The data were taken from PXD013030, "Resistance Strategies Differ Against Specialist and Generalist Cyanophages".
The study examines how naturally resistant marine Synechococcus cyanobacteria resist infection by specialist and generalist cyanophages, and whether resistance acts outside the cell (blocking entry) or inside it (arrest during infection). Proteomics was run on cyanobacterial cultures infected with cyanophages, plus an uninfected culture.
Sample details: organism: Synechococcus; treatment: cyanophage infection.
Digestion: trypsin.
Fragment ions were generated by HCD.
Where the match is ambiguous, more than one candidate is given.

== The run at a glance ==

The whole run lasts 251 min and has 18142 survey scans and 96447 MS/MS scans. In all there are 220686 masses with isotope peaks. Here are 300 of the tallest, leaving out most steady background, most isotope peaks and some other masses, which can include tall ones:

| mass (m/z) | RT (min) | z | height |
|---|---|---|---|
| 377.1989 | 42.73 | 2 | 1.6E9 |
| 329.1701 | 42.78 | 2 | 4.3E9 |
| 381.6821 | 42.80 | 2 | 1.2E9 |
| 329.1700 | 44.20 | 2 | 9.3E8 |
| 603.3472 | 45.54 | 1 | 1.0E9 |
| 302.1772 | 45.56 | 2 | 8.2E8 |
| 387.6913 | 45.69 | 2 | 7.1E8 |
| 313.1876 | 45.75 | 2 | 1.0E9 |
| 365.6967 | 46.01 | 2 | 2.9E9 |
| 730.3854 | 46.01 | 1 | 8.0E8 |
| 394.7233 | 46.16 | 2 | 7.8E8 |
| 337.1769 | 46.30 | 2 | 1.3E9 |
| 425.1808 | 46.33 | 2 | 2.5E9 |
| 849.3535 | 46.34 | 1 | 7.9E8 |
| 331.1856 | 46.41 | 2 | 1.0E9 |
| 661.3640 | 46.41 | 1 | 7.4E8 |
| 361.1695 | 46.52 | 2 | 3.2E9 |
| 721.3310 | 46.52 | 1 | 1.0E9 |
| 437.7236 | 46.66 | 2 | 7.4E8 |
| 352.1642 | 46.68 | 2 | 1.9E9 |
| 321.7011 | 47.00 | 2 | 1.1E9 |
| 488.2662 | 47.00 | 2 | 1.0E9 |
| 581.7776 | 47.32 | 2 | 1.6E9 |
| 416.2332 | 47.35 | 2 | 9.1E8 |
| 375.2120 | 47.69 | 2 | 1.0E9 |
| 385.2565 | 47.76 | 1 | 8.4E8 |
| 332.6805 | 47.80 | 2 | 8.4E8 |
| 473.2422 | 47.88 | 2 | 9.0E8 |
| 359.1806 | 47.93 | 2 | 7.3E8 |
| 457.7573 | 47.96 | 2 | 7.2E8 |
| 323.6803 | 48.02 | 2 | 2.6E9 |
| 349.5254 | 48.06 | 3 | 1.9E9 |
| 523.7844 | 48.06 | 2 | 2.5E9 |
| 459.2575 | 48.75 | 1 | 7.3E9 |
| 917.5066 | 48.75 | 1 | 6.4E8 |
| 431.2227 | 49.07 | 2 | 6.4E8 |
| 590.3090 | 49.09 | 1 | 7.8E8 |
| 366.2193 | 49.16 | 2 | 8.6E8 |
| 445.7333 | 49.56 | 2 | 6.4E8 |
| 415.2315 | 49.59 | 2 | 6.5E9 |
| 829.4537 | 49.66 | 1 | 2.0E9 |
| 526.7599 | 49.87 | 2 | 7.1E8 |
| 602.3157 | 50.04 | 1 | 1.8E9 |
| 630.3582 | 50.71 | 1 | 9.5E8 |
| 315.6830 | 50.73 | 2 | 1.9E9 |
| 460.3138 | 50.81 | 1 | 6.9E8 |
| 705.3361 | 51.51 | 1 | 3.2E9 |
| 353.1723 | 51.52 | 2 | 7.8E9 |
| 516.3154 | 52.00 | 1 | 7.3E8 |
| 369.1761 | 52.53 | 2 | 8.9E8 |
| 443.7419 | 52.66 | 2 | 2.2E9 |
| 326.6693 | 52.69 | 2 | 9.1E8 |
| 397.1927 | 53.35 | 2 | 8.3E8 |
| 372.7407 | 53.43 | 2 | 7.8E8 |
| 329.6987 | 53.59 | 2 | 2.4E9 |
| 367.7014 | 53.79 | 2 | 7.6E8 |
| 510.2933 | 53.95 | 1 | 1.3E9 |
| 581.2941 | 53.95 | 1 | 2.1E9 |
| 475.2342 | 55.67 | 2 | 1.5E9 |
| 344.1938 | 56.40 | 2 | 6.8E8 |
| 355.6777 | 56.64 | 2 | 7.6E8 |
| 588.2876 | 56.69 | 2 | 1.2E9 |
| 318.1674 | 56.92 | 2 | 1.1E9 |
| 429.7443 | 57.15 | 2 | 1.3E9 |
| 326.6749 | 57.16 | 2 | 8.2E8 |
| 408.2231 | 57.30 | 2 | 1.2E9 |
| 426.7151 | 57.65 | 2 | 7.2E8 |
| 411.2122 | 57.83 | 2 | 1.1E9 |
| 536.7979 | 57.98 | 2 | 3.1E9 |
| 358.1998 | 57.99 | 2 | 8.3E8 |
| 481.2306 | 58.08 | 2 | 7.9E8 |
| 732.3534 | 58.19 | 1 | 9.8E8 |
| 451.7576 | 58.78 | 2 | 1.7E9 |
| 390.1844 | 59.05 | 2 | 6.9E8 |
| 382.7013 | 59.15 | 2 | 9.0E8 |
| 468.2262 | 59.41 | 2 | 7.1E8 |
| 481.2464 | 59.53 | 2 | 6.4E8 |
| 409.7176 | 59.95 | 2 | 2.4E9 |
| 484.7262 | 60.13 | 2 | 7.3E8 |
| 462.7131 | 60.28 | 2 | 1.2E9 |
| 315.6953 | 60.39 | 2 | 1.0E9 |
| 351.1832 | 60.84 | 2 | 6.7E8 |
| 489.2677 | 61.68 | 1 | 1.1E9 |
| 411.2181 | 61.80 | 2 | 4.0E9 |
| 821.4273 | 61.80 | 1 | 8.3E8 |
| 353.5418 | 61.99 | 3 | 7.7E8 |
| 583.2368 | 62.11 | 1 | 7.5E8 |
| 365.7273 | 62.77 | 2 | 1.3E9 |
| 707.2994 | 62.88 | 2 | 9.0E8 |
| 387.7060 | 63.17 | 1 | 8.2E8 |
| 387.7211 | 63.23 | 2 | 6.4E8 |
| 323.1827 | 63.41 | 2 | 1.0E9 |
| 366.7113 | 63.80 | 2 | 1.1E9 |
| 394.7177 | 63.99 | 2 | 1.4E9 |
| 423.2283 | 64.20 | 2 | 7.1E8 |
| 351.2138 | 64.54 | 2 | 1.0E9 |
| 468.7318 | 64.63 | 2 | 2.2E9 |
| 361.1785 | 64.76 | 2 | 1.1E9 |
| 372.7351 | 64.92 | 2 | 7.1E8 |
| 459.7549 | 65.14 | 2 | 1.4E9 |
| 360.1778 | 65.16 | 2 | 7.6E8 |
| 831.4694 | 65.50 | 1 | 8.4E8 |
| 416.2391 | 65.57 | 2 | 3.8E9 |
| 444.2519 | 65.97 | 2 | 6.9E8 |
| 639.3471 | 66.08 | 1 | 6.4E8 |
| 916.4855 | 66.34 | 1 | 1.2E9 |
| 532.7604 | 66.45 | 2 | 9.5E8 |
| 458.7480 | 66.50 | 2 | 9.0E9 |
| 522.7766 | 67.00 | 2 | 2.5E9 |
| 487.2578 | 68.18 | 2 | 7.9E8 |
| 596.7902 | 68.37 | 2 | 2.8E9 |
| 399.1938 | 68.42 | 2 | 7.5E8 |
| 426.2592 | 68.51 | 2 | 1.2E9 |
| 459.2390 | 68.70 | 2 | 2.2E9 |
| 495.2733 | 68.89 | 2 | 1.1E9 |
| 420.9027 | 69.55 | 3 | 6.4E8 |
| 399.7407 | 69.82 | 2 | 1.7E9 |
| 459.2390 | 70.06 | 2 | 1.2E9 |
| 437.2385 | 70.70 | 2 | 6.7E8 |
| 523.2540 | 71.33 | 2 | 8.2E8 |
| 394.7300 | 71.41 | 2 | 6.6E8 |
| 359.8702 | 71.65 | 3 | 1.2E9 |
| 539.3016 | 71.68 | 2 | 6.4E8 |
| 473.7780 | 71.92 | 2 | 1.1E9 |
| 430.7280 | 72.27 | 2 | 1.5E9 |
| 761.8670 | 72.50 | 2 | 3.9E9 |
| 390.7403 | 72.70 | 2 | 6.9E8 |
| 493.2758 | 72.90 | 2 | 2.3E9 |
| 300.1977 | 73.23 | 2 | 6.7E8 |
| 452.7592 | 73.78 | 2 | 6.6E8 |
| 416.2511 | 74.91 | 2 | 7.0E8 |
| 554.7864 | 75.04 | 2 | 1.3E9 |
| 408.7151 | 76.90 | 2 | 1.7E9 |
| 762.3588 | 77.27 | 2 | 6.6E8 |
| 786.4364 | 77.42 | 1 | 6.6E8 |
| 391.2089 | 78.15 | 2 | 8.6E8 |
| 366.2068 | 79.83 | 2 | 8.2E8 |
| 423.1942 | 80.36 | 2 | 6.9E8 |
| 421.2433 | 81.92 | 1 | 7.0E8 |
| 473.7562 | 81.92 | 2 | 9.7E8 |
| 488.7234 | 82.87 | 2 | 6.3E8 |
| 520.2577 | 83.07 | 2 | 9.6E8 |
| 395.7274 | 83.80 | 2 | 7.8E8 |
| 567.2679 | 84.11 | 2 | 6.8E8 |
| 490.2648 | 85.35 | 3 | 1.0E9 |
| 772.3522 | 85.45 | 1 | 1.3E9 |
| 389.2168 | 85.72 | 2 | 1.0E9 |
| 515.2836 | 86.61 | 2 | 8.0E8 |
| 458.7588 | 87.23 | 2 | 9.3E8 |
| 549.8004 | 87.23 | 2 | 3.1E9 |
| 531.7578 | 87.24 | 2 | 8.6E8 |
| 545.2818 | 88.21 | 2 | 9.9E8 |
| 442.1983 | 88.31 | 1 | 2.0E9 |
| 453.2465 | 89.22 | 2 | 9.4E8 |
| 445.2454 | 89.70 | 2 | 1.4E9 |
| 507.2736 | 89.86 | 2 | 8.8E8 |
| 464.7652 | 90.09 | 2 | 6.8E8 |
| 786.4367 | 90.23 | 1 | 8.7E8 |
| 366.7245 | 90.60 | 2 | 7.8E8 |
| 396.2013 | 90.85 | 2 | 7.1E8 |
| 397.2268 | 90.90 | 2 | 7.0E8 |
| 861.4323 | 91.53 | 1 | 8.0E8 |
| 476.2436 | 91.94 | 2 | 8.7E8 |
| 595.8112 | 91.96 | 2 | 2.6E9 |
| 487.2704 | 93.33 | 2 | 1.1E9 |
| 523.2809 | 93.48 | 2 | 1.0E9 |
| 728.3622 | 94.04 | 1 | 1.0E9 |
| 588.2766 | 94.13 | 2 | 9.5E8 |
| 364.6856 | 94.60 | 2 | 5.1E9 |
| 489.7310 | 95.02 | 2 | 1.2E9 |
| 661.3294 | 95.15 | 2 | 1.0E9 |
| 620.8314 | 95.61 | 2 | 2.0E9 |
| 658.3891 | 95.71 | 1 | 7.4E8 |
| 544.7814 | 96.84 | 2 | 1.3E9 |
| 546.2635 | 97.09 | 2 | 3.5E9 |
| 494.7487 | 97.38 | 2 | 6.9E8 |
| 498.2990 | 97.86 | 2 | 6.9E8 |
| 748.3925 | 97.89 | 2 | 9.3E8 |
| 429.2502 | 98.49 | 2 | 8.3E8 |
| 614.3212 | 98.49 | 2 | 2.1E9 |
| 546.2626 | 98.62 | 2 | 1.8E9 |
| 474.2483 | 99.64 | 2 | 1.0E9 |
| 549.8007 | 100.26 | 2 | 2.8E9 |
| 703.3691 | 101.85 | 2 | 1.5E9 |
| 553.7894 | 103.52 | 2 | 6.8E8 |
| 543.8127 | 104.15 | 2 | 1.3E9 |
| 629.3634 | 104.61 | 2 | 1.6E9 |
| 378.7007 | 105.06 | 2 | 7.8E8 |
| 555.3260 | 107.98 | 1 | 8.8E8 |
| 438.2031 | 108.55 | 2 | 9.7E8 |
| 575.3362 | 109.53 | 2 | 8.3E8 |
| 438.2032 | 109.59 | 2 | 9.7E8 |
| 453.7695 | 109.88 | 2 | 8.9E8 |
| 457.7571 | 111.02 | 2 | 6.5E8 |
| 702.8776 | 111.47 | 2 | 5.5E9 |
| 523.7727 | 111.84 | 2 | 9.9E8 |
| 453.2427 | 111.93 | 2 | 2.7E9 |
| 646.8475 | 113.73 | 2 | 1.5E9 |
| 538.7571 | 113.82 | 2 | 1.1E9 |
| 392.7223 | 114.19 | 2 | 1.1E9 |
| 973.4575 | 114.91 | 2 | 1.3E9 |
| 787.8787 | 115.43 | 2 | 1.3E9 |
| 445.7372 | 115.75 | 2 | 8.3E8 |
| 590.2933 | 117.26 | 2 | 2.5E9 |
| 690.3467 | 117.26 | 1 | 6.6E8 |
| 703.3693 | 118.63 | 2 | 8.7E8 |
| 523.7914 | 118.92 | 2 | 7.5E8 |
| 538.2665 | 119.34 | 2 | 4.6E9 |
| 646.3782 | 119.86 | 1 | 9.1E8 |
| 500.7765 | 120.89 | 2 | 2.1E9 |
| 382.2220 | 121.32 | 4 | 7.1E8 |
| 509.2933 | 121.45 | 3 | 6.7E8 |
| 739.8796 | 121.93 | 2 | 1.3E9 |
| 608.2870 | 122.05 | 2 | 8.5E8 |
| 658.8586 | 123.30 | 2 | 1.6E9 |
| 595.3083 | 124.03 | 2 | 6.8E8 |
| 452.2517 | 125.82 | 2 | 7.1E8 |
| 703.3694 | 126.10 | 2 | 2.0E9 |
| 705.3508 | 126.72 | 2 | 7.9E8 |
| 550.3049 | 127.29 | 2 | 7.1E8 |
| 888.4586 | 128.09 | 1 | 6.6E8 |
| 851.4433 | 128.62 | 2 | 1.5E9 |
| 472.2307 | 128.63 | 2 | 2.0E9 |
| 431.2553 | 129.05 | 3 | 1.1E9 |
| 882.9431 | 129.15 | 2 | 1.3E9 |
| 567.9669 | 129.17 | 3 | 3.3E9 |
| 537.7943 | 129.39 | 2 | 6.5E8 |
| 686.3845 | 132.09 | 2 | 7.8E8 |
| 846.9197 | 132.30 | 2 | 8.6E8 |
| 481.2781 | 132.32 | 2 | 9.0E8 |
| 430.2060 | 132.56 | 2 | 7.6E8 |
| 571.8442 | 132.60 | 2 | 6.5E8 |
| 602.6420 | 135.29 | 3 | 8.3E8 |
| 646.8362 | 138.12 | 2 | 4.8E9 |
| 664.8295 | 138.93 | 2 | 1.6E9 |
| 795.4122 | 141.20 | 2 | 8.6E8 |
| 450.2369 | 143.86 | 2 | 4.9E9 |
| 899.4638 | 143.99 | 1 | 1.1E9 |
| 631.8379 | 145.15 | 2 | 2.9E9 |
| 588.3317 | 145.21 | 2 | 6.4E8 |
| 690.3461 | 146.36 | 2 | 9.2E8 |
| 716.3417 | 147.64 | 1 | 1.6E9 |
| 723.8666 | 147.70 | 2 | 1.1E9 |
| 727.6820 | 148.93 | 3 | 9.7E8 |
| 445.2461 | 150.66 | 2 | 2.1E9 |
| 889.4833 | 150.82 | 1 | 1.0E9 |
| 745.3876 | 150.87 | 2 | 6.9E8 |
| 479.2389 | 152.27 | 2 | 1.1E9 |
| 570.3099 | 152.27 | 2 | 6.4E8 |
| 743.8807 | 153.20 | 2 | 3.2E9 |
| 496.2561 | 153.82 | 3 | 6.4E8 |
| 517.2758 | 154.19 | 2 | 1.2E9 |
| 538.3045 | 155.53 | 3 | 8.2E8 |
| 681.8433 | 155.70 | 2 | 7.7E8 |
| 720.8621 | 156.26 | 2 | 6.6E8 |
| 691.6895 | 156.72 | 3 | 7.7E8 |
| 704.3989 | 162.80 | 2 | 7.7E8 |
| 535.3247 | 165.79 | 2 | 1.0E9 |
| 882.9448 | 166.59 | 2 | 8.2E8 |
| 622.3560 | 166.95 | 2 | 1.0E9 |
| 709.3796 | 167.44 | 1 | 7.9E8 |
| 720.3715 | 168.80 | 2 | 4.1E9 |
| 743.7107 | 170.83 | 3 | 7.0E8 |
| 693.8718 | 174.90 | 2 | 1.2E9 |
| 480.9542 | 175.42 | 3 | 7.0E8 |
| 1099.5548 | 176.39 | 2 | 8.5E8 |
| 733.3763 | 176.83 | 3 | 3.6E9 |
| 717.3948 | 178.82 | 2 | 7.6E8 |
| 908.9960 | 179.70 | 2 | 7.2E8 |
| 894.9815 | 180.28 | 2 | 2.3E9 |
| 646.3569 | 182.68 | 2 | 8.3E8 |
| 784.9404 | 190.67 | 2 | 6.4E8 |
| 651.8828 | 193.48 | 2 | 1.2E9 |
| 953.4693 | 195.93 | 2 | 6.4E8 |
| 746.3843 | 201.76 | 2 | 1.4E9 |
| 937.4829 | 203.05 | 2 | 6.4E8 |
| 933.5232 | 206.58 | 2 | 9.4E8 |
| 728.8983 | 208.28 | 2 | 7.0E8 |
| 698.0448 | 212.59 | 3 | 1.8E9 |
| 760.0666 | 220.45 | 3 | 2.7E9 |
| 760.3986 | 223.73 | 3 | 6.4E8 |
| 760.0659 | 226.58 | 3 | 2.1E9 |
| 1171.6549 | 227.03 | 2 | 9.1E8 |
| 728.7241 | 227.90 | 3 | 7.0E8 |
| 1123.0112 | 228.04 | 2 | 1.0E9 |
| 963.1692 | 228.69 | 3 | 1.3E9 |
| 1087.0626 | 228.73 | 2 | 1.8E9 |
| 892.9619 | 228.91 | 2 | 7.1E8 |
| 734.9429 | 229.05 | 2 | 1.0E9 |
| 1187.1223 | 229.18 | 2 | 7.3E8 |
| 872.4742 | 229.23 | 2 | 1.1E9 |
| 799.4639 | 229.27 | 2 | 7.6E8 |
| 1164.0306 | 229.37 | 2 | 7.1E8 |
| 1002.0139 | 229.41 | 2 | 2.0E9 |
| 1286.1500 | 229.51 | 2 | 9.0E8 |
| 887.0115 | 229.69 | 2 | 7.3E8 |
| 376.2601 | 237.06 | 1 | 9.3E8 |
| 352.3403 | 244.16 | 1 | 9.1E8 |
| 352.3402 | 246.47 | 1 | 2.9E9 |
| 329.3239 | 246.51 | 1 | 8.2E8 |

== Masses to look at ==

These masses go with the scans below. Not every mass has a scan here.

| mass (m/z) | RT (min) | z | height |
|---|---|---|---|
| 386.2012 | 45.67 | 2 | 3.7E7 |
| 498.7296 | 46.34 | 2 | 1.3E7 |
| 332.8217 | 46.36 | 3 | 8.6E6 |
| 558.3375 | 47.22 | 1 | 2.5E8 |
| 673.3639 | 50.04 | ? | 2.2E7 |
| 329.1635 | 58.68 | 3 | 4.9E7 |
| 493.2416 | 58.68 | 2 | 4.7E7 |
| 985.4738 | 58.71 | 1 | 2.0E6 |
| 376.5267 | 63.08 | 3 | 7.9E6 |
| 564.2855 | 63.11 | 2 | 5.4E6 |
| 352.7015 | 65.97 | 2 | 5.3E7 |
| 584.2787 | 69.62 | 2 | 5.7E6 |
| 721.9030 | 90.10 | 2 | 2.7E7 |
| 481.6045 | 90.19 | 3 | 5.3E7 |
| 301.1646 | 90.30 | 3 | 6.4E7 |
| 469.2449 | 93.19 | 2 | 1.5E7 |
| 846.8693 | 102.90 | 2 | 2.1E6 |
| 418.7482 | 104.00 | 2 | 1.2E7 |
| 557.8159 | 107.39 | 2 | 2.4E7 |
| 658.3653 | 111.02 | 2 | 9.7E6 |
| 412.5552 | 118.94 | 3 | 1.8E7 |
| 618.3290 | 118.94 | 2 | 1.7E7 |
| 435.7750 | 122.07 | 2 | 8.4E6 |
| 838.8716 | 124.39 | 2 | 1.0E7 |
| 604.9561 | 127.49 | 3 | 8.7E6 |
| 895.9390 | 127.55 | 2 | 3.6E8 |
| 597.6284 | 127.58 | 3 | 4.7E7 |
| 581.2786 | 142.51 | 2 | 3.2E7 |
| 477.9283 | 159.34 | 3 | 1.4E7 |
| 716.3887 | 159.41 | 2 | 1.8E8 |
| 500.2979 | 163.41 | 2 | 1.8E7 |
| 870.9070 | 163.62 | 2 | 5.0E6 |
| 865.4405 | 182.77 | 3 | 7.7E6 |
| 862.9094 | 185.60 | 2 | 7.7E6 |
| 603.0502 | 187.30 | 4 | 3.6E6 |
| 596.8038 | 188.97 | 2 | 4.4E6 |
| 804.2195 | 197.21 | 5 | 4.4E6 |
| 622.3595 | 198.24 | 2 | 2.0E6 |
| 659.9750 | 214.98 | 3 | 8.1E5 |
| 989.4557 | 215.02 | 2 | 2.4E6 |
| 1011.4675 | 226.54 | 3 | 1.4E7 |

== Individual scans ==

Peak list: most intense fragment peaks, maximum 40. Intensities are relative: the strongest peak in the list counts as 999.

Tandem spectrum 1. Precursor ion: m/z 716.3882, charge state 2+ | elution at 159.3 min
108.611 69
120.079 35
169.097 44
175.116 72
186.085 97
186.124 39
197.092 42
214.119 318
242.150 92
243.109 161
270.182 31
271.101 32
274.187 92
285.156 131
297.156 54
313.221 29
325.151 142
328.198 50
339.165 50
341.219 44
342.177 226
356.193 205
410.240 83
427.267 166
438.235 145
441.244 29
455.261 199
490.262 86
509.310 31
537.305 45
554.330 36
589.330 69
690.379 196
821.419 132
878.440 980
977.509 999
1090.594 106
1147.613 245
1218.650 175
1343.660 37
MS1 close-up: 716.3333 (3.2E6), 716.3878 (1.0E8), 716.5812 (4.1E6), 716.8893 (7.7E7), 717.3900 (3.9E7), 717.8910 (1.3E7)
Interpretation: VNAGIVGMTVSEVR
Probability: 0.98
Fragment annotation: 175.116 is y1; 186.124 is a2; 197.092 is b2-NH3; 214.119 is b2; 242.150 is int. AGI; 243.109 is int. NAG; 270.182 is int. GIV; 274.187 is y2; 285.156 is b3; 325.151 is b4-NH3; 341.219 is int. AGIV; 342.177 is b4; 356.193 is int. NAGI; 427.267 is a5; 438.235 is b5-NH3; 455.261 is b5; 490.262 is y4; 537.305 is b6-NH3; 554.330 is b6; 589.330 is y5; 690.379 is y6; 821.419 is y7; 878.440 is y8; 977.509 is y9; 1090.594 is y10; 1147.613 is y11; 1218.650 is y12

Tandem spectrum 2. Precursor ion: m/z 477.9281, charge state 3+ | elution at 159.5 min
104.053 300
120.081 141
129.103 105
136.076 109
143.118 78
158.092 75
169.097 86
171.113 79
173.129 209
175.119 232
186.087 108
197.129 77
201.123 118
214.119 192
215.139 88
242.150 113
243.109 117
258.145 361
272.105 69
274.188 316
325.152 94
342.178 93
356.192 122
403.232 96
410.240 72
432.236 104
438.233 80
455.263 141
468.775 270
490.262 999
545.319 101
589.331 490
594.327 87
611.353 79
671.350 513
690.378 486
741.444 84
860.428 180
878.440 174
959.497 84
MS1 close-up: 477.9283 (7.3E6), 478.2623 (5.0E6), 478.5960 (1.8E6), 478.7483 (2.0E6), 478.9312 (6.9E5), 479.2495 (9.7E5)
The same neutral mass as scan 1, at another charge and at about the same time. Shared peaks include that scan's b4, b5, y1, y2, y4, y5, y6 and y8.
Interpretation: VNAGIVGMTVSEVR
Probability: 0.99
Fragment annotation: 104.053 is imm(M); 143.118 is int. GI-CO; 158.092 is y1-NH3; 171.113 is int. GI; 173.129 is int. TV-CO; 175.119 is y1; 186.087 is int. NA; 201.123 is int. TV; 214.119 is b2; 242.150 is int. AGI; 243.109 is int. NAG; 274.188 is y2; 325.152 is b4-NH3; 342.178 is b4; 356.192 is int. NAGI; 403.232 is y3; 438.233 is b5-NH3; 455.263 is b5; 490.262 is y4; 589.331 is y5; 594.327 is b7-NH3; 611.353 is b7; 690.378 is y6; 860.428 is y8-H2O; 878.440 is y8; 959.497 is y9-H2O

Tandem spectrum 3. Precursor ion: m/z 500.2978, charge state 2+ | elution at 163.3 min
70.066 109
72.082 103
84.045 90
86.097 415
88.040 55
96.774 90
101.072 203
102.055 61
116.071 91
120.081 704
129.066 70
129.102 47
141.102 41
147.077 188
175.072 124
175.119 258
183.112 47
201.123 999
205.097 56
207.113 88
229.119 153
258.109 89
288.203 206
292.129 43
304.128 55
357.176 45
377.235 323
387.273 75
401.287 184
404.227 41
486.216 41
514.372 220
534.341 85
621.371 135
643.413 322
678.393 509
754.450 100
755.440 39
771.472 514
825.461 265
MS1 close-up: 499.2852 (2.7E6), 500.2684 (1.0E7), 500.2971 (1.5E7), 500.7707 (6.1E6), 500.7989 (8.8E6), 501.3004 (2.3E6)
Interpretation: DLQELLIR
Probability: 0.99
Fragment annotation: 84.045 is imm(E-H2O); 86.097 is imm(L/I); 88.040 is a1; 101.072 is imm(Q); 102.055 is imm(E); 175.119 is y1; 201.123 is a2; 229.119 is b2; 258.109 is int. QE; 288.203 is y2; 357.176 is b3; 377.235 is y6-H2O++; 401.287 is y3; 486.216 is b4; 514.372 is y4; 643.413 is y5; 754.450 is y6-NH3; 771.472 is y6

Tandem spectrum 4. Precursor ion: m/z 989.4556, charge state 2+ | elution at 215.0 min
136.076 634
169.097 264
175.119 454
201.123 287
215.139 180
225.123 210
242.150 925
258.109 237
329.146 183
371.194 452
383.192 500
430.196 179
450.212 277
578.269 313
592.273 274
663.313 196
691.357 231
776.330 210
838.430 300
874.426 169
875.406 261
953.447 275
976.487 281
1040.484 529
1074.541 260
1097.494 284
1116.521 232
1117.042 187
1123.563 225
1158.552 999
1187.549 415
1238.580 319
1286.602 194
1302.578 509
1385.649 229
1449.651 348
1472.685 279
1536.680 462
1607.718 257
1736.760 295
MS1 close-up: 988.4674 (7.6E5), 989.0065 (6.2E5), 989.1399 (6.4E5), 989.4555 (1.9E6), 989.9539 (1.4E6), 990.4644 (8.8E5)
Interpretation: LQEASFDFSDFLQQM[Oxidation]R
Probability: 0.99
Fragment annotation: 175.119 is y1; 225.123 is b2-NH3; 242.150 is b2; 258.109 is int. QE; 329.146 is int. QEA; 371.194 is b3; 450.212 is y3; 578.269 is y4; 691.357 is y5; 838.430 is y6; 953.447 is y7; 976.487 is y8-CH4SO; 1040.484 is y8; 1187.549 is y9; 1238.580 is y10-CH4SO; 1302.578 is y10; 1385.649 is y11-CH4SO; 1449.651 is y11; 1472.685 is y12-CH4SO; 1536.680 is y12; 1607.718 is y13; 1736.760 is y14

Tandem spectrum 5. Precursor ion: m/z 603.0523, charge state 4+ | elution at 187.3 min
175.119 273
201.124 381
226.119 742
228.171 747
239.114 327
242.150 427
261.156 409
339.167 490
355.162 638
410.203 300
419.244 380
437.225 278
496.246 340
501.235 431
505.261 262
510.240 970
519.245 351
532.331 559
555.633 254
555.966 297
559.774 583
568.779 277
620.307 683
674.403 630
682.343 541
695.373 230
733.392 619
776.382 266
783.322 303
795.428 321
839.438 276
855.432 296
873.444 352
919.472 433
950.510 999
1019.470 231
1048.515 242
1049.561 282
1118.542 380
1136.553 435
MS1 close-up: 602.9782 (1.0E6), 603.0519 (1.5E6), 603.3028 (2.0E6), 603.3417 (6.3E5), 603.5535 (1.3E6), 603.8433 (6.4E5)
Interpretation: THLVMHGSSSVPQEWLDMINK
Probability: 0.90
Fragment annotation: 239.114 is b2; 261.156 is y2; 355.162 is int. PQE; 510.240 is b10-H2O++; 519.245 is b10++; 559.774 is b11-H2O++; 568.779 is b11++; 620.307 is y5; 733.392 is y6; 776.382 is b7; 919.472 is y7; 1019.470 is b10-H2O; 1048.515 is y8; 1118.542 is b11-H2O; 1136.553 is b11

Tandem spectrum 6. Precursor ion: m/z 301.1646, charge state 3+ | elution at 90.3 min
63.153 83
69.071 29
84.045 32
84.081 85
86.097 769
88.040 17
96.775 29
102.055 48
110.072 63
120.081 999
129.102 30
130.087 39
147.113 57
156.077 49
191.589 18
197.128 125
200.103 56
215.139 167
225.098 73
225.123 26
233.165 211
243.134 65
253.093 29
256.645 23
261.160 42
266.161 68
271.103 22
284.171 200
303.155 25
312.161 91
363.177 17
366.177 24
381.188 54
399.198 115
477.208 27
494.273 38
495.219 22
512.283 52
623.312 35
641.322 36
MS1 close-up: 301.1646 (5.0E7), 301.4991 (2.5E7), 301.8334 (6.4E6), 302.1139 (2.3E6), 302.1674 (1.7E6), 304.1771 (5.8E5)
Interpretation: IEFIHDK
Probability: 0.70
Also possible: IEFIDHK - 0.20
The order of two neighbouring residues is in doubt.
Fragment annotation (best match): 84.045 is imm(E-H2O); 84.081 is imm(K-NH3); 86.097 is imm(L/I); 88.040 is imm(D); 102.055 is imm(E); 110.072 is imm(H); 120.081 is imm(F); 129.102 is y1-H2O; 130.087 is y1-NH3; 147.113 is y1; 191.589 is y3-NH3++; 200.103 is y3++; 215.139 is a2; 225.098 is int. HD-CO; 225.123 is b2-H2O; 233.165 is int. FI-CO; 243.134 is b2; 253.093 is int. HD; 256.645 is y4++; 261.160 is int. FI; 366.177 is int. IHD; 381.188 is y3-H2O; 399.198 is y3; 494.273 is y4-H2O; 512.283 is y4

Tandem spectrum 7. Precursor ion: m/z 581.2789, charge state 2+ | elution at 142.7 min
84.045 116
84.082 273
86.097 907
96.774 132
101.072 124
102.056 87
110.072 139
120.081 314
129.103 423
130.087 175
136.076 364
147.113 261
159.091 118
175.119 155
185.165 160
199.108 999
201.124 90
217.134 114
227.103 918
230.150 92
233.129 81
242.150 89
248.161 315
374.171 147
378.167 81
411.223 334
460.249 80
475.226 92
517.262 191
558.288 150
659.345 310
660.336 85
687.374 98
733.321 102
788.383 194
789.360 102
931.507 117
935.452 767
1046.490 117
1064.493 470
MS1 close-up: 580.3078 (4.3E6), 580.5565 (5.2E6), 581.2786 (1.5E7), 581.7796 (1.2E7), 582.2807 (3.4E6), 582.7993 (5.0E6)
Interpretation: PEFETFYTK
Probability: 0.99
Fragment annotation: 84.045 is imm(E-H2O); 84.082 is imm(K-NH3); 102.056 is imm(E); 120.081 is imm(F); 129.103 is y1-H2O; 130.087 is y1-NH3; 136.076 is imm(Y); 147.113 is y1; 199.108 is a2; 227.103 is b2; 230.150 is y2-H2O; 248.161 is y2; 374.171 is b3; 378.167 is int. FET; 411.223 is y3; 558.288 is y4; 659.345 is y5; 733.321 is b6-H2O; 788.383 is y6; 935.452 is y7; 1046.490 is y8-H2O; 1064.493 is y8

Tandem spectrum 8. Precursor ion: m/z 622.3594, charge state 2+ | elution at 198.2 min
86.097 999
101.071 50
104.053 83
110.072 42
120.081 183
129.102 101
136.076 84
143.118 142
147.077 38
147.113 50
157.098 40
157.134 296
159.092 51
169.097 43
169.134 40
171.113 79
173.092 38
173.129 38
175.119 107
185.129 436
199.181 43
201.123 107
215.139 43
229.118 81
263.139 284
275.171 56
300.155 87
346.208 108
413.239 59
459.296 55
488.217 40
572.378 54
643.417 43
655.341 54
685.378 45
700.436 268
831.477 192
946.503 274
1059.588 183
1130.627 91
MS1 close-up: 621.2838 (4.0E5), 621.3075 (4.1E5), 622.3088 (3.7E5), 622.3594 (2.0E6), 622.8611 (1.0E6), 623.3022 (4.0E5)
Interpretation: IALDMGALIAGAK
Probability: 0.99
Fragment annotation: 86.097 is imm(L/I); 104.053 is imm(M); 129.102 is y1-H2O; 147.113 is y1; 157.134 is a2; 185.129 is b2; 201.123 is y2-NH3; 229.118 is int. LD; 275.171 is y3; 300.155 is int. ALD; 346.208 is y4; 413.239 is b4; 459.296 is y5; 572.378 is y6; 643.417 is y7; 700.436 is y8; 831.477 is y9; 946.503 is y10; 1059.588 is y11; 1130.627 is y12

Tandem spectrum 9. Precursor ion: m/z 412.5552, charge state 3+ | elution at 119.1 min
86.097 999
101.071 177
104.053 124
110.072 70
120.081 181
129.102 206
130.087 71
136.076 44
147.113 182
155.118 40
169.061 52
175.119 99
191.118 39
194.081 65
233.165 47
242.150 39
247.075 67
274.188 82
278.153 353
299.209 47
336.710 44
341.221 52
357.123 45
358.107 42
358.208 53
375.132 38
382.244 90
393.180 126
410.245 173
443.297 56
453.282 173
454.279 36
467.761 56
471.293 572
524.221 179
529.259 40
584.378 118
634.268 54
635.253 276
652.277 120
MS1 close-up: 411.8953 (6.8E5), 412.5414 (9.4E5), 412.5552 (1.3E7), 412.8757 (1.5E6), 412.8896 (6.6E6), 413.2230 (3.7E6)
Interpretation: KGITALQMDMK
Probability: 0.99
Fragment annotation: 86.097 is imm(L/I); 101.071 is imm(Q); 104.053 is imm(M); 129.102 is y1-H2O; 130.087 is y1-NH3; 147.113 is y1; 242.150 is int. LQ; 247.075 is int. MD; 278.153 is y2; 299.209 is b3; 375.132 is int. QMD; 382.244 is b4-H2O; 393.180 is y3; 443.297 is a5; 453.282 is b5-H2O; 471.293 is b5; 524.221 is y4; 584.378 is b6; 634.268 is y5-H2O; 635.253 is y5-NH3; 652.277 is y5

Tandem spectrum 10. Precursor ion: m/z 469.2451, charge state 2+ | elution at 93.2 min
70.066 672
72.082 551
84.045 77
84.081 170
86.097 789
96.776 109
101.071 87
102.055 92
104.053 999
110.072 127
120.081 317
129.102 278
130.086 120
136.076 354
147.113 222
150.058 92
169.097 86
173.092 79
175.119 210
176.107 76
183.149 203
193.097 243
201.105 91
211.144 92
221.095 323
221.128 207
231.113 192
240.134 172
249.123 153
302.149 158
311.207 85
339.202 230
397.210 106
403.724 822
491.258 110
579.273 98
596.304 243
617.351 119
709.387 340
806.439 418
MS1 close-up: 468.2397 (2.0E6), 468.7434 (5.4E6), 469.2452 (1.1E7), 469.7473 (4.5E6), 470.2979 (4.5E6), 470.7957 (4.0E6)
Interpretation: MPLQASYK
Probability: 0.90
Fragment annotation: 70.066 is imm(P); 84.045 is imm(Q-NH3); 84.081 is imm(K-NH3); 86.097 is imm(L/I); 101.071 is imm(Q); 104.053 is imm(M); 129.102 is y1-H2O; 130.086 is y1-NH3; 136.076 is imm(Y); 147.113 is y1; 183.149 is int. PL-CO; 201.105 is a2; 211.144 is int. PL; 339.202 is int. PLQ; 397.210 is y3; 403.724 is y7++; 579.273 is y5-NH3; 596.304 is y5; 709.387 is y6; 806.439 is y7

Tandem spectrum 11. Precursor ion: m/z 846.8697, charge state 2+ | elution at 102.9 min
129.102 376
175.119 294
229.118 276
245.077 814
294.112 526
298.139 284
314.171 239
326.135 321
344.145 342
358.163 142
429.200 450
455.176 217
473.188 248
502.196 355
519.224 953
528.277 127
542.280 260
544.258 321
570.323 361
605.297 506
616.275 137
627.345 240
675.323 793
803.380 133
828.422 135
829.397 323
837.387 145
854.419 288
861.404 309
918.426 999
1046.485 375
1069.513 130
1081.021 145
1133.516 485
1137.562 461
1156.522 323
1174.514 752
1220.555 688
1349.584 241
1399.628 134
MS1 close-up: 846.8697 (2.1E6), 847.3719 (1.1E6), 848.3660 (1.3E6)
Interpretation: EDVESSQGWRPQM[Oxidation]Q
Probability: 0.99
Fragment annotation: 229.118 is int. VE; 245.077 is b2; 294.112 is y2; 326.135 is b3-H2O; 344.145 is b3; 455.176 is b4-H2O; 473.188 is b4; 502.196 is y4-NH3; 519.224 is y4; 675.323 is y5; 861.404 is y6; 918.426 is y7; 1046.485 is y8; 1069.513 is y9-CH4SO; 1133.516 is y9; 1174.514 is b10; 1220.555 is y10; 1349.584 is y11; 1399.628 is b12

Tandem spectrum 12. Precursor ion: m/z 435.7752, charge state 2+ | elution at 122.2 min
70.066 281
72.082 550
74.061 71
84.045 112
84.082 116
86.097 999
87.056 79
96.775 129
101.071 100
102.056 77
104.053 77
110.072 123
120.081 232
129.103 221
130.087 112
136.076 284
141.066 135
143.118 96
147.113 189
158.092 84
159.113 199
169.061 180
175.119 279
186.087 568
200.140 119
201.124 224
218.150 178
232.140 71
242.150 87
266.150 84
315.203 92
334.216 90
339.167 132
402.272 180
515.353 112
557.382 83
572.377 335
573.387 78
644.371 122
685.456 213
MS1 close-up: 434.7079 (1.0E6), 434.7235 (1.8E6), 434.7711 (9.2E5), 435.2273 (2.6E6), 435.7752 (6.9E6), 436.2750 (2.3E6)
Interpretation: ANLGIALAK
Probability: 0.99
Fragment annotation: 84.082 is imm(K-NH3); 86.097 is imm(L/I); 87.056 is imm(N); 129.103 is y1-H2O; 130.087 is y1-NH3; 147.113 is y1; 158.092 is a2; 169.061 is b2-NH3; 186.087 is b2; 200.140 is y2-H2O; 201.124 is y2-NH3; 218.150 is y2; 242.150 is int. GIA; 339.167 is b4-NH3; 402.272 is y4; 515.353 is y5; 572.377 is y6; 685.456 is y7

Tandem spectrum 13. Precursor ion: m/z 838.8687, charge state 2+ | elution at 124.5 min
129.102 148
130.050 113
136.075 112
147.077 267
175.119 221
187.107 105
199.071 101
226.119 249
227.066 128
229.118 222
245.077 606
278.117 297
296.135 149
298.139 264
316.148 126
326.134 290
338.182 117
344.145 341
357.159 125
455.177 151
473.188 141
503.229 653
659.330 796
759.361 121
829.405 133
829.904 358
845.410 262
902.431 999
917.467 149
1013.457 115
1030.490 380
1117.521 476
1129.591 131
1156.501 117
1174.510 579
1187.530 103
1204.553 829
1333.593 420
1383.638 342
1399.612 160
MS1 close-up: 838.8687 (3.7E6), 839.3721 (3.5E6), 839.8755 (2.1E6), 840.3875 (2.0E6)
Relative to scan 11, this peptide measures about 16.00 Da lighter. Shared peaks include that scan's b2, b3, b4, b10 and b12. Moved by the same mass: that scan's y2 to 278.117, y4 to 503.229, y5 to 659.330, y6 to 845.410, y7 to 902.431.
Interpretation: EDVESSQGWRPQMQ
Probability: 0.99
Fragment annotation: 130.050 is y1-NH3; 147.077 is y1; 226.119 is int. PQ; 227.066 is b2-H2O; 229.118 is int. VE; 245.077 is b2; 278.117 is y2; 316.148 is a3; 326.134 is b3-H2O; 344.145 is b3; 357.159 is int. PQM; 455.177 is b4-H2O; 473.188 is b4; 503.229 is y4; 659.330 is y5; 845.410 is y6; 902.431 is y7; 1013.457 is y8-NH3; 1030.490 is y8; 1117.521 is y9; 1156.501 is b10-H2O; 1174.510 is b10; 1187.530 is y10-NH3; 1204.553 is y10; 1333.593 is y11; 1399.612 is b12

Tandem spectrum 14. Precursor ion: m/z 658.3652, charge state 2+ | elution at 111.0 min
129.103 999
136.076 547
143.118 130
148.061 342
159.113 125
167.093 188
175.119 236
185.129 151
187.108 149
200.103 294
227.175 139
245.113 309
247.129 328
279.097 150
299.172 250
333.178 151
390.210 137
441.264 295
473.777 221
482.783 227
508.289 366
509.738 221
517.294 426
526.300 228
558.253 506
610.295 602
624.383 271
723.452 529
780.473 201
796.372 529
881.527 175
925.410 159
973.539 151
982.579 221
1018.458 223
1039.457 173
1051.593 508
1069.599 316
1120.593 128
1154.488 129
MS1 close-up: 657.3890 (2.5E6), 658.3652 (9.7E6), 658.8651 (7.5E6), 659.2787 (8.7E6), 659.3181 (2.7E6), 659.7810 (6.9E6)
Interpretation: TGRPVLVGTTSVE
Probability: 0.99
Fragment annotation: 148.061 is y1; 247.129 is y2; 441.264 is b9++; 482.783 is b10-H2O++; 526.300 is b11-H2O++; 624.383 is b6; 723.452 is b7; 780.473 is b8; 881.527 is b9; 1051.593 is b11-H2O; 1069.599 is b11

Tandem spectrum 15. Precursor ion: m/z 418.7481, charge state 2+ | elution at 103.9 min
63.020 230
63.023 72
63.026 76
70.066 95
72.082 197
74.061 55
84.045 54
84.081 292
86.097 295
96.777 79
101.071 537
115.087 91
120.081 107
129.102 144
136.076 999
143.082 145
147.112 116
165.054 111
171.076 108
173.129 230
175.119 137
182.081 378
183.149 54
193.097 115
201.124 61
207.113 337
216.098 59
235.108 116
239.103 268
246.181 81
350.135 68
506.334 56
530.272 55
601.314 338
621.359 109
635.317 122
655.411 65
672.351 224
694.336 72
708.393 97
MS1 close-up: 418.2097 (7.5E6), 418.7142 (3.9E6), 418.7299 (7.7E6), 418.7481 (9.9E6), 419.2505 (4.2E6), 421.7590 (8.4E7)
Interpretation: KLVVSAGY
Probability: 0.55
Also possible: none of these - 0.45
Fragment annotation: 72.082 is imm(V); 84.081 is imm(K-NH3); 86.097 is imm(L/I); 136.076 is imm(Y); 182.081 is y1; 216.098 is int. SAG; 239.103 is y2; 655.411 is b7; 708.393 is y7

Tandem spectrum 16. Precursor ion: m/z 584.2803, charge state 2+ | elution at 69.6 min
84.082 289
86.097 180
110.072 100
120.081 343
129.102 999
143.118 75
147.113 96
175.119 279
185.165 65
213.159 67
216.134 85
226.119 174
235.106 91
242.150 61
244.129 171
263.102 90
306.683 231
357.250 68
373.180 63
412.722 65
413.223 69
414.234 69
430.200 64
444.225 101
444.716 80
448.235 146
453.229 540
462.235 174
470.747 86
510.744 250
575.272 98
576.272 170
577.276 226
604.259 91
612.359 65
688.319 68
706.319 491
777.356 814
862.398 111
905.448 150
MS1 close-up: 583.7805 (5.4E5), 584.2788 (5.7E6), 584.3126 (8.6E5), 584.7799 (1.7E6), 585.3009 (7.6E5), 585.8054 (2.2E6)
Interpretation: FDKAEEMAAR
Probability: 0.99
Fragment annotation: 84.082 is imm(K-NH3); 120.081 is imm(F); 175.119 is y1; 216.134 is int. DK-CO; 235.106 is a2; 244.129 is int. DK; 263.102 is b2; 444.225 is b4-H2O; 444.716 is y8-NH3++; 448.235 is y4; 453.229 is y8++; 462.235 is b4; 510.744 is y9++; 575.272 is precursor-H2O++; 577.276 is y5; 706.319 is y6; 777.356 is y7; 905.448 is y8

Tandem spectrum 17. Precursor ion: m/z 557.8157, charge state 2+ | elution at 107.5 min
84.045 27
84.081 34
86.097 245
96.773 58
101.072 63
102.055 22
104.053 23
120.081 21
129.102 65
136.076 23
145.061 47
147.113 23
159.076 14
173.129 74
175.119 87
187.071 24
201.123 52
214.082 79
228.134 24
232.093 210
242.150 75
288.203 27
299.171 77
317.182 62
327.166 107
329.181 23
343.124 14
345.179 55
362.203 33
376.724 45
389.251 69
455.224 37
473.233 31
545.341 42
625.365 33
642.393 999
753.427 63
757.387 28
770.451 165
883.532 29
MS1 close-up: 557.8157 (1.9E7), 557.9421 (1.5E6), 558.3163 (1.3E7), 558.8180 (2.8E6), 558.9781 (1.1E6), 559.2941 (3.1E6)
Interpretation: SGSLQPGVTLR
Probability: 0.99
Fragment annotation: 84.045 is imm(Q-NH3); 86.097 is imm(L/I); 101.072 is imm(Q); 145.061 is b2; 173.129 is int. SL-CO; 175.119 is y1; 201.123 is int. SL; 214.082 is b3-H2O; 232.093 is b3; 242.150 is int. LQ; 288.203 is y2; 317.182 is a4; 327.166 is b4-H2O; 329.181 is int. SLQ; 345.179 is b4; 376.724 is y7-H2O++; 389.251 is y3; 455.224 is b5-H2O; 473.233 is b5; 545.341 is y5; 625.365 is y6-NH3; 642.393 is y6; 753.427 is y7-NH3; 770.451 is y7; 883.532 is y8

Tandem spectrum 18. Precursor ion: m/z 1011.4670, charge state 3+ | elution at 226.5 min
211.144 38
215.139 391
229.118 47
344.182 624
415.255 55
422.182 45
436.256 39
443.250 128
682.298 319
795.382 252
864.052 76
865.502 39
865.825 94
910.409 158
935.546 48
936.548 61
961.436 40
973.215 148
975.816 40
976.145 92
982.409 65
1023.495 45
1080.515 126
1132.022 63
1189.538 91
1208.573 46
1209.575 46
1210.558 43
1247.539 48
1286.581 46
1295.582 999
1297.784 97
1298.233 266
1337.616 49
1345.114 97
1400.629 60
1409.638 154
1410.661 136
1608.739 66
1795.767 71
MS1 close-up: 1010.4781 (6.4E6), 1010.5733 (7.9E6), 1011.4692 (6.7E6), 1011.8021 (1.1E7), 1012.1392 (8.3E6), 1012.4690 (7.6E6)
Interpretation: TIEVPDDQYILDAAEEQGIDLPYSC[Carbamidomethyl]R with a sodium ion in place of a proton (+21.982 Da) (unlocalised)
Probability: 0.90
Fragment annotation: 211.144 is int. LP; 215.139 is b2; 229.118 is int. EV; 344.182 is b3; 415.255 is a4; 422.182 is y3; 443.250 is b4; 682.298 is y5; 795.382 is y6; 910.409 is y7; 1023.495 is y8; 1080.515 is y9; 1132.022 is y19++; 1189.538 is y20++; 1208.573 is y10; 1209.575 is y10 13C; 1295.582 is y22++; 1337.616 is y11; 1345.114 is y23++; 1400.629 is y24-H2O++; 1409.638 is y24++; 1608.739 is y14

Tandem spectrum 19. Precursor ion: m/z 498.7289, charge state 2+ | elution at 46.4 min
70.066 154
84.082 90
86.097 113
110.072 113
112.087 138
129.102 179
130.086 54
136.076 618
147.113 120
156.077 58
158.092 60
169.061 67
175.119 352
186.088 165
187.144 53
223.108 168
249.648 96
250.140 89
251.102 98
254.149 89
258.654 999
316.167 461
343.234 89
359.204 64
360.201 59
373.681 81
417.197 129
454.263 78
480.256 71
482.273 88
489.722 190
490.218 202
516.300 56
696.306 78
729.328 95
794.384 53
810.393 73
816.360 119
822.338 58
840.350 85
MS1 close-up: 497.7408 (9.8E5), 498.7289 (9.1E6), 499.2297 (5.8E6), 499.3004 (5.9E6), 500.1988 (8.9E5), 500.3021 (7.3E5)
Interpretation: YSDDQGRR
Probability: 0.99
Fragment annotation: 112.087 is imm(R-NH3); 136.076 is imm(Y); 158.092 is y1-NH3; 175.119 is y1; 186.088 is int. QG; 223.108 is a2; 250.140 is y4-NH3++; 251.102 is b2; 258.654 is y4++; 316.167 is y5++; 373.681 is y6++; 417.197 is y7++; 489.722 is precursor-H2O++; 490.218 is precursor-NH3++; 516.300 is y4; 729.328 is y6-NH3; 816.360 is y7-NH3; 822.338 is b7

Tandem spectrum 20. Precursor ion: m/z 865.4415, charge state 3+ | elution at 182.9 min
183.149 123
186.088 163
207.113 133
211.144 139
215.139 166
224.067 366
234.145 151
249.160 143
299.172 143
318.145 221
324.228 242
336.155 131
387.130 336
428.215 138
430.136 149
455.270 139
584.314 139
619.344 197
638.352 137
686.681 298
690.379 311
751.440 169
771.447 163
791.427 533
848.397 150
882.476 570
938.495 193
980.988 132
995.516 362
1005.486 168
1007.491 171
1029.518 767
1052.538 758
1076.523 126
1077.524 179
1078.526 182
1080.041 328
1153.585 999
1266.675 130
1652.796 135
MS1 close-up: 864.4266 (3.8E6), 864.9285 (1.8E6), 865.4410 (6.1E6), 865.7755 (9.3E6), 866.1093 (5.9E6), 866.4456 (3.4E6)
Interpretation: no peptide assigned

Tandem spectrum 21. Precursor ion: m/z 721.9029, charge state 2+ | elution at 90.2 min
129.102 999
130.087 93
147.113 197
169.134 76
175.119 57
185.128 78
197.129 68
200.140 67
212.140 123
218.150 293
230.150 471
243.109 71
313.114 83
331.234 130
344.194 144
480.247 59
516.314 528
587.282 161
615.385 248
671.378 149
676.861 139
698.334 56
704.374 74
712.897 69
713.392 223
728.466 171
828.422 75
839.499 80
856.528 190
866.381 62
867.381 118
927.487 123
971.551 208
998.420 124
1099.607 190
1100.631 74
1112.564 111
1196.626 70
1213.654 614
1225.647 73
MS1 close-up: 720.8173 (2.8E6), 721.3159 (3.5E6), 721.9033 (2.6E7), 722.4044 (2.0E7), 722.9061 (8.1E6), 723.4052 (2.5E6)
Interpretation: TKNQDQLVGQIAK
Probability: 0.99
Fragment annotation: 129.102 is y1-H2O; 130.087 is y1-NH3; 147.113 is y1; 185.128 is int. IA; 200.140 is y2-H2O; 212.140 is b2-H2O; 218.150 is y2; 230.150 is b2; 243.109 is int. NQ; 331.234 is y3; 344.194 is b3; 516.314 is y5; 587.282 is b5; 615.385 is y6; 671.378 is y12++; 712.897 is precursor-H2O++; 713.392 is precursor-NH3++; 728.466 is y7; 828.422 is b7; 839.499 is y8-NH3; 856.528 is y8; 927.487 is b8; 971.551 is y9; 1099.607 is y10; 1112.564 is b10; 1196.626 is y11-NH3; 1213.654 is y11; 1225.647 is b11

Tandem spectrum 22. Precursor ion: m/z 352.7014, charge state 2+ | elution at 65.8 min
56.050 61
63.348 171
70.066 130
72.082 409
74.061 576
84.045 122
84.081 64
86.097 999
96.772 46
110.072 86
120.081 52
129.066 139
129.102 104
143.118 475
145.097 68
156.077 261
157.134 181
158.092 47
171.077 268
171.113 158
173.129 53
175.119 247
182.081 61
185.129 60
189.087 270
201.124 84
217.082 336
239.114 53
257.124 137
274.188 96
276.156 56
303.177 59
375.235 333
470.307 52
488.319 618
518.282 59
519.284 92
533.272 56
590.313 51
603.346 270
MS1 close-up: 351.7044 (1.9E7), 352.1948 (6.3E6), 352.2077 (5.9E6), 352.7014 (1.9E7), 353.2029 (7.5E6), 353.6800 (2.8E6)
Interpretation: no reliable match

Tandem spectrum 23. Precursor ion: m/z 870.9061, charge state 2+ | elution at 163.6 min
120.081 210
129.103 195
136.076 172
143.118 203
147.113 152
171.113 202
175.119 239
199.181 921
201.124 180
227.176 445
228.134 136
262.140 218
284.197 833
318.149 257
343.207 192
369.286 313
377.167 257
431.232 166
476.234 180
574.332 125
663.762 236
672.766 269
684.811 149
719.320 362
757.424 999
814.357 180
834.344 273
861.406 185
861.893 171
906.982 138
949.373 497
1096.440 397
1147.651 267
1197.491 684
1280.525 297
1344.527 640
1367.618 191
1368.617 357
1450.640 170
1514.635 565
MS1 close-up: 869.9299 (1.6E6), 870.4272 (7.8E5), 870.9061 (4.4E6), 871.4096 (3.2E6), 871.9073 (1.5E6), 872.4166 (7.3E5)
Interpretation: IIGIM[Oxidation]TFDDGGEVDDK
Probability: 0.99
Fragment annotation: 120.081 is imm(F); 129.103 is y1-H2O; 143.118 is int. IG-CO; 147.113 is y1; 171.113 is int. IG; 199.181 is a2; 227.176 is b2; 262.140 is y2; 284.197 is b3; 318.149 is int. GIM[Oxidation]; 377.167 is y3; 431.232 is int. IGIM[Oxidation]; 476.234 is y4; 663.762 is y12-H2O++; 672.766 is y12++; 719.320 is y7; 814.357 is y15++; 834.344 is y8; 861.893 is precursor-H2O++; 949.373 is y9; 1096.440 is y10; 1197.491 is y11; 1280.525 is y12-CH4SO; 1344.527 is y12; 1450.640 is y14-CH4SO; 1514.635 is y14

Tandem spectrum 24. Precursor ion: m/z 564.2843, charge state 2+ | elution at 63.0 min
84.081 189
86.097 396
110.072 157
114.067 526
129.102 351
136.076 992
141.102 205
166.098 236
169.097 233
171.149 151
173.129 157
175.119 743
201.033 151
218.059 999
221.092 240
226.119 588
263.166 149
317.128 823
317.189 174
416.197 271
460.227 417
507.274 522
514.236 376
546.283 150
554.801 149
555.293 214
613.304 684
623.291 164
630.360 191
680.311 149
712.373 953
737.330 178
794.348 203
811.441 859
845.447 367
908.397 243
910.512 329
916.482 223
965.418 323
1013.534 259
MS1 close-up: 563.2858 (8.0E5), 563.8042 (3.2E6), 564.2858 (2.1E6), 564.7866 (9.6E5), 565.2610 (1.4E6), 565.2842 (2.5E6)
Interpretation: GC[Carbamidomethyl]VVVVSHDR
Probability: 0.99
Fragment annotation: 110.072 is imm(H); 175.119 is y1; 218.059 is b2; 317.128 is b3; 416.197 is b4; 514.236 is y4; 613.304 is y5; 712.373 is y6; 811.441 is y7; 910.512 is y8

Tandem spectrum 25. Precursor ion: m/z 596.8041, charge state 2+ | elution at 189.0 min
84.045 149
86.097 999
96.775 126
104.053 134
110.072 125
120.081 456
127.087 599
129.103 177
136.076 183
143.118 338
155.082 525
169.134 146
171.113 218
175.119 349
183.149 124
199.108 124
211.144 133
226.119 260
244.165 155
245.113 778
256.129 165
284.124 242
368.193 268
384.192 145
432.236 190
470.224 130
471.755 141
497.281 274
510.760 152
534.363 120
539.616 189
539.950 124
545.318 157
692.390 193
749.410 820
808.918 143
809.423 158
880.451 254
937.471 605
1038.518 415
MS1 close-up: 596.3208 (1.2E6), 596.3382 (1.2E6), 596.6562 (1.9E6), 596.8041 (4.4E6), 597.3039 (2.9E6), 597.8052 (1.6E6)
Interpretation: GPTGMGFLWAR
Probability: 0.99
Fragment annotation: 86.097 is imm(L/I); 104.053 is imm(M); 120.081 is imm(F); 127.087 is a2; 155.082 is b2; 171.113 is int. PT-CO; 175.119 is y1; 199.108 is int. PT; 256.129 is b3; 432.236 is y3; 510.760 is y9-H2O++; 545.318 is y4; 692.390 is y5; 749.410 is y6; 880.451 is y7; 937.471 is y8; 1038.518 is y9

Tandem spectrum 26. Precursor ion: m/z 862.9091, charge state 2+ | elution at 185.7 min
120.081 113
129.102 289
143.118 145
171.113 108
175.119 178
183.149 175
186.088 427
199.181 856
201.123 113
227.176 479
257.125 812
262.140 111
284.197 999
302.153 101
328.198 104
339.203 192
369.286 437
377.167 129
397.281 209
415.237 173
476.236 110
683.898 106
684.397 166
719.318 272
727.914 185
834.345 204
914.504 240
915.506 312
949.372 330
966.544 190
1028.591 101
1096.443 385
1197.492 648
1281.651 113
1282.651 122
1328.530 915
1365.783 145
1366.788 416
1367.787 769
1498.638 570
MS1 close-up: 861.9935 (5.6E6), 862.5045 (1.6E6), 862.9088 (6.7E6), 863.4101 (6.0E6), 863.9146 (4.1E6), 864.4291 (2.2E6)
Relative to scan 23, the neutral mass is about 15.99 Da lighter. The peaks in common include scan 23's y2, y3, y4, y7, y8, y9, y10 and y11. Moved by the same mass: that scan's y12 to 1328.530, y14 to 1498.638.
Interpretation: IIGIMTFDDGGEVDDK
Probability: 0.99
Fragment annotation: 120.081 is imm(F); 129.102 is y1-H2O; 143.118 is int. IG-CO; 171.113 is int. IG; 199.181 is a2; 227.176 is b2; 262.140 is y2; 284.197 is b3; 302.153 is int. GIM; 369.286 is a4; 377.167 is y3; 397.281 is b4; 415.237 is int. IGIM; 476.236 is y4; 719.318 is y7; 834.345 is y8; 949.372 is y9; 1096.443 is y10; 1197.492 is y11; 1328.530 is y12; 1498.638 is y14

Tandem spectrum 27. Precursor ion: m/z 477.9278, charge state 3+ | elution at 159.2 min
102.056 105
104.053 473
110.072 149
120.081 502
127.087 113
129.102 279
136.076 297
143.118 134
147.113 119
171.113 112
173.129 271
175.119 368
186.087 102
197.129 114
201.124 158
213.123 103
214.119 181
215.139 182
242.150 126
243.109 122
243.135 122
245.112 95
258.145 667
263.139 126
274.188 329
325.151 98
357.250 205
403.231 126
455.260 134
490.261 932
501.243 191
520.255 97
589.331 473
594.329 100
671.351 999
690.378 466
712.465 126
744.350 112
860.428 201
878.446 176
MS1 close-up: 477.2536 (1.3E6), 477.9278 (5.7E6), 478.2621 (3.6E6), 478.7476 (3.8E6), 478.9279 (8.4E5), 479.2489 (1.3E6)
Same neutral mass as scan 1, in a different charge state and at about the same time. The peaks in common include that scan's b2, b5, y1, y2, y4, y5, y6 and y8.
Interpretation: VNAGIVGMTVSEVR
Probability: 0.99
Fragment annotation: 102.056 is imm(E); 104.053 is imm(M); 143.118 is int. GI-CO; 171.113 is int. GI; 173.129 is int. TV-CO; 175.119 is y1; 186.087 is int. NA; 201.124 is int. TV; 214.119 is b2; 242.150 is int. AGI; 243.109 is int. NAG; 274.188 is y2; 325.151 is b4-NH3; 403.231 is y3; 455.260 is b5; 490.261 is y4; 589.331 is y5; 594.329 is b7-NH3; 690.378 is y6; 860.428 is y8-H2O; 878.446 is y8

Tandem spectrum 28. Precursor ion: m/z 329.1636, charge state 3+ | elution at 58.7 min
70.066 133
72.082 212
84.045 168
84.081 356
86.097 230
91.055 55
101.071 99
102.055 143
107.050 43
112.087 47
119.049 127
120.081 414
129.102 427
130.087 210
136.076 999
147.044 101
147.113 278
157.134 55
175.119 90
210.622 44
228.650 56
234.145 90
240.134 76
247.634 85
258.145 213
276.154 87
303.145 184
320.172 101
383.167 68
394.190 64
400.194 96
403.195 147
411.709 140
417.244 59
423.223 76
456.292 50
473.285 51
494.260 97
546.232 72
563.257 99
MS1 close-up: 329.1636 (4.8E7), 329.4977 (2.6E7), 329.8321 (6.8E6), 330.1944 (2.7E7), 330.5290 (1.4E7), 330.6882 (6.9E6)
Interpretation: YRQDFEK
Probability: 0.99
Fragment annotation: 84.045 is imm(E-H2O); 84.081 is imm(K-NH3); 101.071 is imm(Q); 102.055 is imm(E); 112.087 is imm(R-NH3); 120.081 is imm(F); 129.102 is y1-H2O; 130.087 is y1-NH3; 136.076 is imm(Y); 147.113 is y1; 258.145 is y2-H2O; 276.154 is y2; 303.145 is b2-NH3; 320.172 is b2; 400.194 is int. RQD; 403.195 is y6-NH3++; 411.709 is y6++; 423.223 is y3; 546.232 is b4-NH3; 563.257 is b4

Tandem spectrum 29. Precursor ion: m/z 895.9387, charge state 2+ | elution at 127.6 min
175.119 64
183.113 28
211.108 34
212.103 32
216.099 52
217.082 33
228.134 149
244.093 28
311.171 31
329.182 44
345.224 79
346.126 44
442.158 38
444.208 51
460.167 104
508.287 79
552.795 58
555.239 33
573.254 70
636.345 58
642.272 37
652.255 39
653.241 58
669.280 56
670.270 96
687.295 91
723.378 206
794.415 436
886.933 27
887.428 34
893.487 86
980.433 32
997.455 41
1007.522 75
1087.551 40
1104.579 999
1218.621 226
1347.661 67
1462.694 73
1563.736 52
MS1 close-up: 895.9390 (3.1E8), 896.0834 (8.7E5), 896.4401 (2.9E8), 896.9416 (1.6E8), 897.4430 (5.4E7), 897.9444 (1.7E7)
Interpretation: LNTDENPNVASQYGIR
Probability: 0.99
Fragment annotation: 175.119 is y1; 211.108 is b2-NH3; 212.103 is int. NP; 216.099 is int. NT; 217.082 is int. TD; 228.134 is b2; 244.093 is int. EN; 311.171 is b3-H2O; 329.182 is b3; 345.224 is y3; 346.126 is int. TDE; 444.208 is b4; 460.167 is int. NTDE; 508.287 is y4; 552.795 is y10++; 555.239 is b5-H2O; 573.254 is b5; 636.345 is y5; 669.280 is b6-H2O; 670.270 is b6-NH3; 687.295 is b6; 723.378 is y6; 794.415 is y7; 886.933 is precursor-H2O++; 887.428 is precursor-NH3++; 893.487 is y8; 980.433 is b9-NH3; 997.455 is b9; 1007.522 is y9; 1087.551 is y10-NH3; 1104.579 is y10; 1218.621 is y11; 1347.661 is y12; 1462.694 is y13; 1563.736 is y14

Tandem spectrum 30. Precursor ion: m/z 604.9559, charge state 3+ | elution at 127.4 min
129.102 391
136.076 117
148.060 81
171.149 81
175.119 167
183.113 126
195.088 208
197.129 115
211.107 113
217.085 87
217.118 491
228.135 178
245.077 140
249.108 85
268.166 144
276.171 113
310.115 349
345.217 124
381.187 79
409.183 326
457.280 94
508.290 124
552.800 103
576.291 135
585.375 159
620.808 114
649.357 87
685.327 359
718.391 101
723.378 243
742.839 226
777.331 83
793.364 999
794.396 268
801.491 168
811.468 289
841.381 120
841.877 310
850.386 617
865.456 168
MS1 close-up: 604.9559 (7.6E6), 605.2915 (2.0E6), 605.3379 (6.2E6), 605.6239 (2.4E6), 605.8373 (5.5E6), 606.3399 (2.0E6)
Against scan 29, this peptide measures about 21.98 Da heavier. Shared peaks include scan 29's b2, y1, y4 and y6.
Interpretation: LNTDENPNVASQYGIR, carrying a sodium ion in place of a proton (+21.982 Da) at an undetermined site
Probability: 0.90
Fragment annotation: 136.076 is imm(Y); 175.119 is y1; 211.107 is b2-NH3; 228.135 is b2; 508.290 is y4; 685.327 is y12++; 723.378 is y6; 742.839 is y13++; 793.364 is y14++; 841.381 is y15-H2O++; 841.877 is y15-NH3++; 850.386 is y15++

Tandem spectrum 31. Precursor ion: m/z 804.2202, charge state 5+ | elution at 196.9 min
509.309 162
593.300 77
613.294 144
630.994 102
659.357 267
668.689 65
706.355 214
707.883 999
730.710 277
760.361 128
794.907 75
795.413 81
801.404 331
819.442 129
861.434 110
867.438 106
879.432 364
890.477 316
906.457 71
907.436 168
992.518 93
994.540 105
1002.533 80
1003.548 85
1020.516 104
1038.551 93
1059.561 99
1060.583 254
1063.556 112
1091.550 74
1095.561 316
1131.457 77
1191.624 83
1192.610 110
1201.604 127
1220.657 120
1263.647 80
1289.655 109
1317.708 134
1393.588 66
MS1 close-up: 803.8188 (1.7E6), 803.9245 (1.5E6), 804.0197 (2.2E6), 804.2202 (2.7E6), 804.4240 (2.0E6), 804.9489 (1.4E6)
Interpretation: WRDSERPEIVLQHMLIADPDPTPPPEGVSLEPPAPK isolated at M+3
Probability: 0.90
Fragment annotation: 509.309 is y5; 593.300 is b14+++; 630.994 is b15+++; 659.357 is y13++; 668.689 is b16+++; 707.883 is y14++; 730.710 is b18+++; 801.404 is b20+++; 867.438 is b22+++; 1002.533 is b16++; 1095.561 is b18++; 1201.604 is b20++; 1220.657 is y12; 1317.708 is y13

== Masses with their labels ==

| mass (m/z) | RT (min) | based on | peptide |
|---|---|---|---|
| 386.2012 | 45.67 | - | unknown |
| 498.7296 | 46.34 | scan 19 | YSDDQGRR |
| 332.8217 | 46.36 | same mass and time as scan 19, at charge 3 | YSDDQGRR |
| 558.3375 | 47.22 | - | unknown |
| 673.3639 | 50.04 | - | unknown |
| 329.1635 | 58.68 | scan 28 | YRQDFEK |
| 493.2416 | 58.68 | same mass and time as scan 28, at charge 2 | YRQDFEK |
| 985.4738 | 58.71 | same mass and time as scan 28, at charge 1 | YRQDFEK |
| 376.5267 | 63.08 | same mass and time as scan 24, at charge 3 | GC[Carbamidomethyl]VVVVSHDR |
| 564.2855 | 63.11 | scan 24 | GC[Carbamidomethyl]VVVVSHDR |
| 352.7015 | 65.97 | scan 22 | unknown |
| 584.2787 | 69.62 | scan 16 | FDKAEEMAAR |
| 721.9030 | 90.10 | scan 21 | TKNQDQLVGQIAK |
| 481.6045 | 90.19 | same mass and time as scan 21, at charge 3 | TKNQDQLVGQIAK |
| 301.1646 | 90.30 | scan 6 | IEFIHDK (uncertain) |
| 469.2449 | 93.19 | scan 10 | MPLQASYK |
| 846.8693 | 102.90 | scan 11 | EDVESSQGWRPQM[Oxidation]Q |
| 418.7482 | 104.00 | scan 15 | KLVVSAGY (uncertain) |
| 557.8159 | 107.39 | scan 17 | SGSLQPGVTLR |
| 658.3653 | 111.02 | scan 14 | TGRPVLVGTTSVE |
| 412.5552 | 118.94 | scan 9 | KGITALQMDMK |
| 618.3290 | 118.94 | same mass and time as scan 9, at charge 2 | KGITALQMDMK |
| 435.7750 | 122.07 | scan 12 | ANLGIALAK |
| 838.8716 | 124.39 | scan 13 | EDVESSQGWRPQMQ |
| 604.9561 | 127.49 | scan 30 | LNTDENPNVASQYGIR and a sodium ion in place of a proton (+21.982 Da), position not fixed by the fragments |
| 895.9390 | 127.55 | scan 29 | LNTDENPNVASQYGIR |
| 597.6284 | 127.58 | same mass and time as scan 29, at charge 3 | LNTDENPNVASQYGIR |
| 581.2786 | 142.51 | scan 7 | PEFETFYTK |
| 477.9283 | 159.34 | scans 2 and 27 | VNAGIVGMTVSEVR |
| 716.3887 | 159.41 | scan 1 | VNAGIVGMTVSEVR |
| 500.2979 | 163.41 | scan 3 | DLQELLIR |
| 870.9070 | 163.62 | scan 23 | IIGIM[Oxidation]TFDDGGEVDDK |
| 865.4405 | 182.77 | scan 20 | unknown |
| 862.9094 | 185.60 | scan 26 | IIGIMTFDDGGEVDDK |
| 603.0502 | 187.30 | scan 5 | THLVMHGSSSVPQEWLDMINK |
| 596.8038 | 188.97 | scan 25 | GPTGMGFLWAR |
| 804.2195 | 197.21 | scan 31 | WRDSERPEIVLQHMLIADPDPTPPPEGVSLEPPAPK isolated at M+3 |
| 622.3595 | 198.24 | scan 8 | IALDMGALIAGAK |
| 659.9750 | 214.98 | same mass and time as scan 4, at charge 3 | LQEASFDFSDFLQQM[Oxidation]R |
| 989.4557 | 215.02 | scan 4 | LQEASFDFSDFLQQM[Oxidation]R |
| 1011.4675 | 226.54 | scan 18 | TIEVPDDQYILDAAEEQGIDLPYSC[Carbamidomethyl]R and a sodium ion in place of a proton (+21.982 Da), position not fixed by the fragments |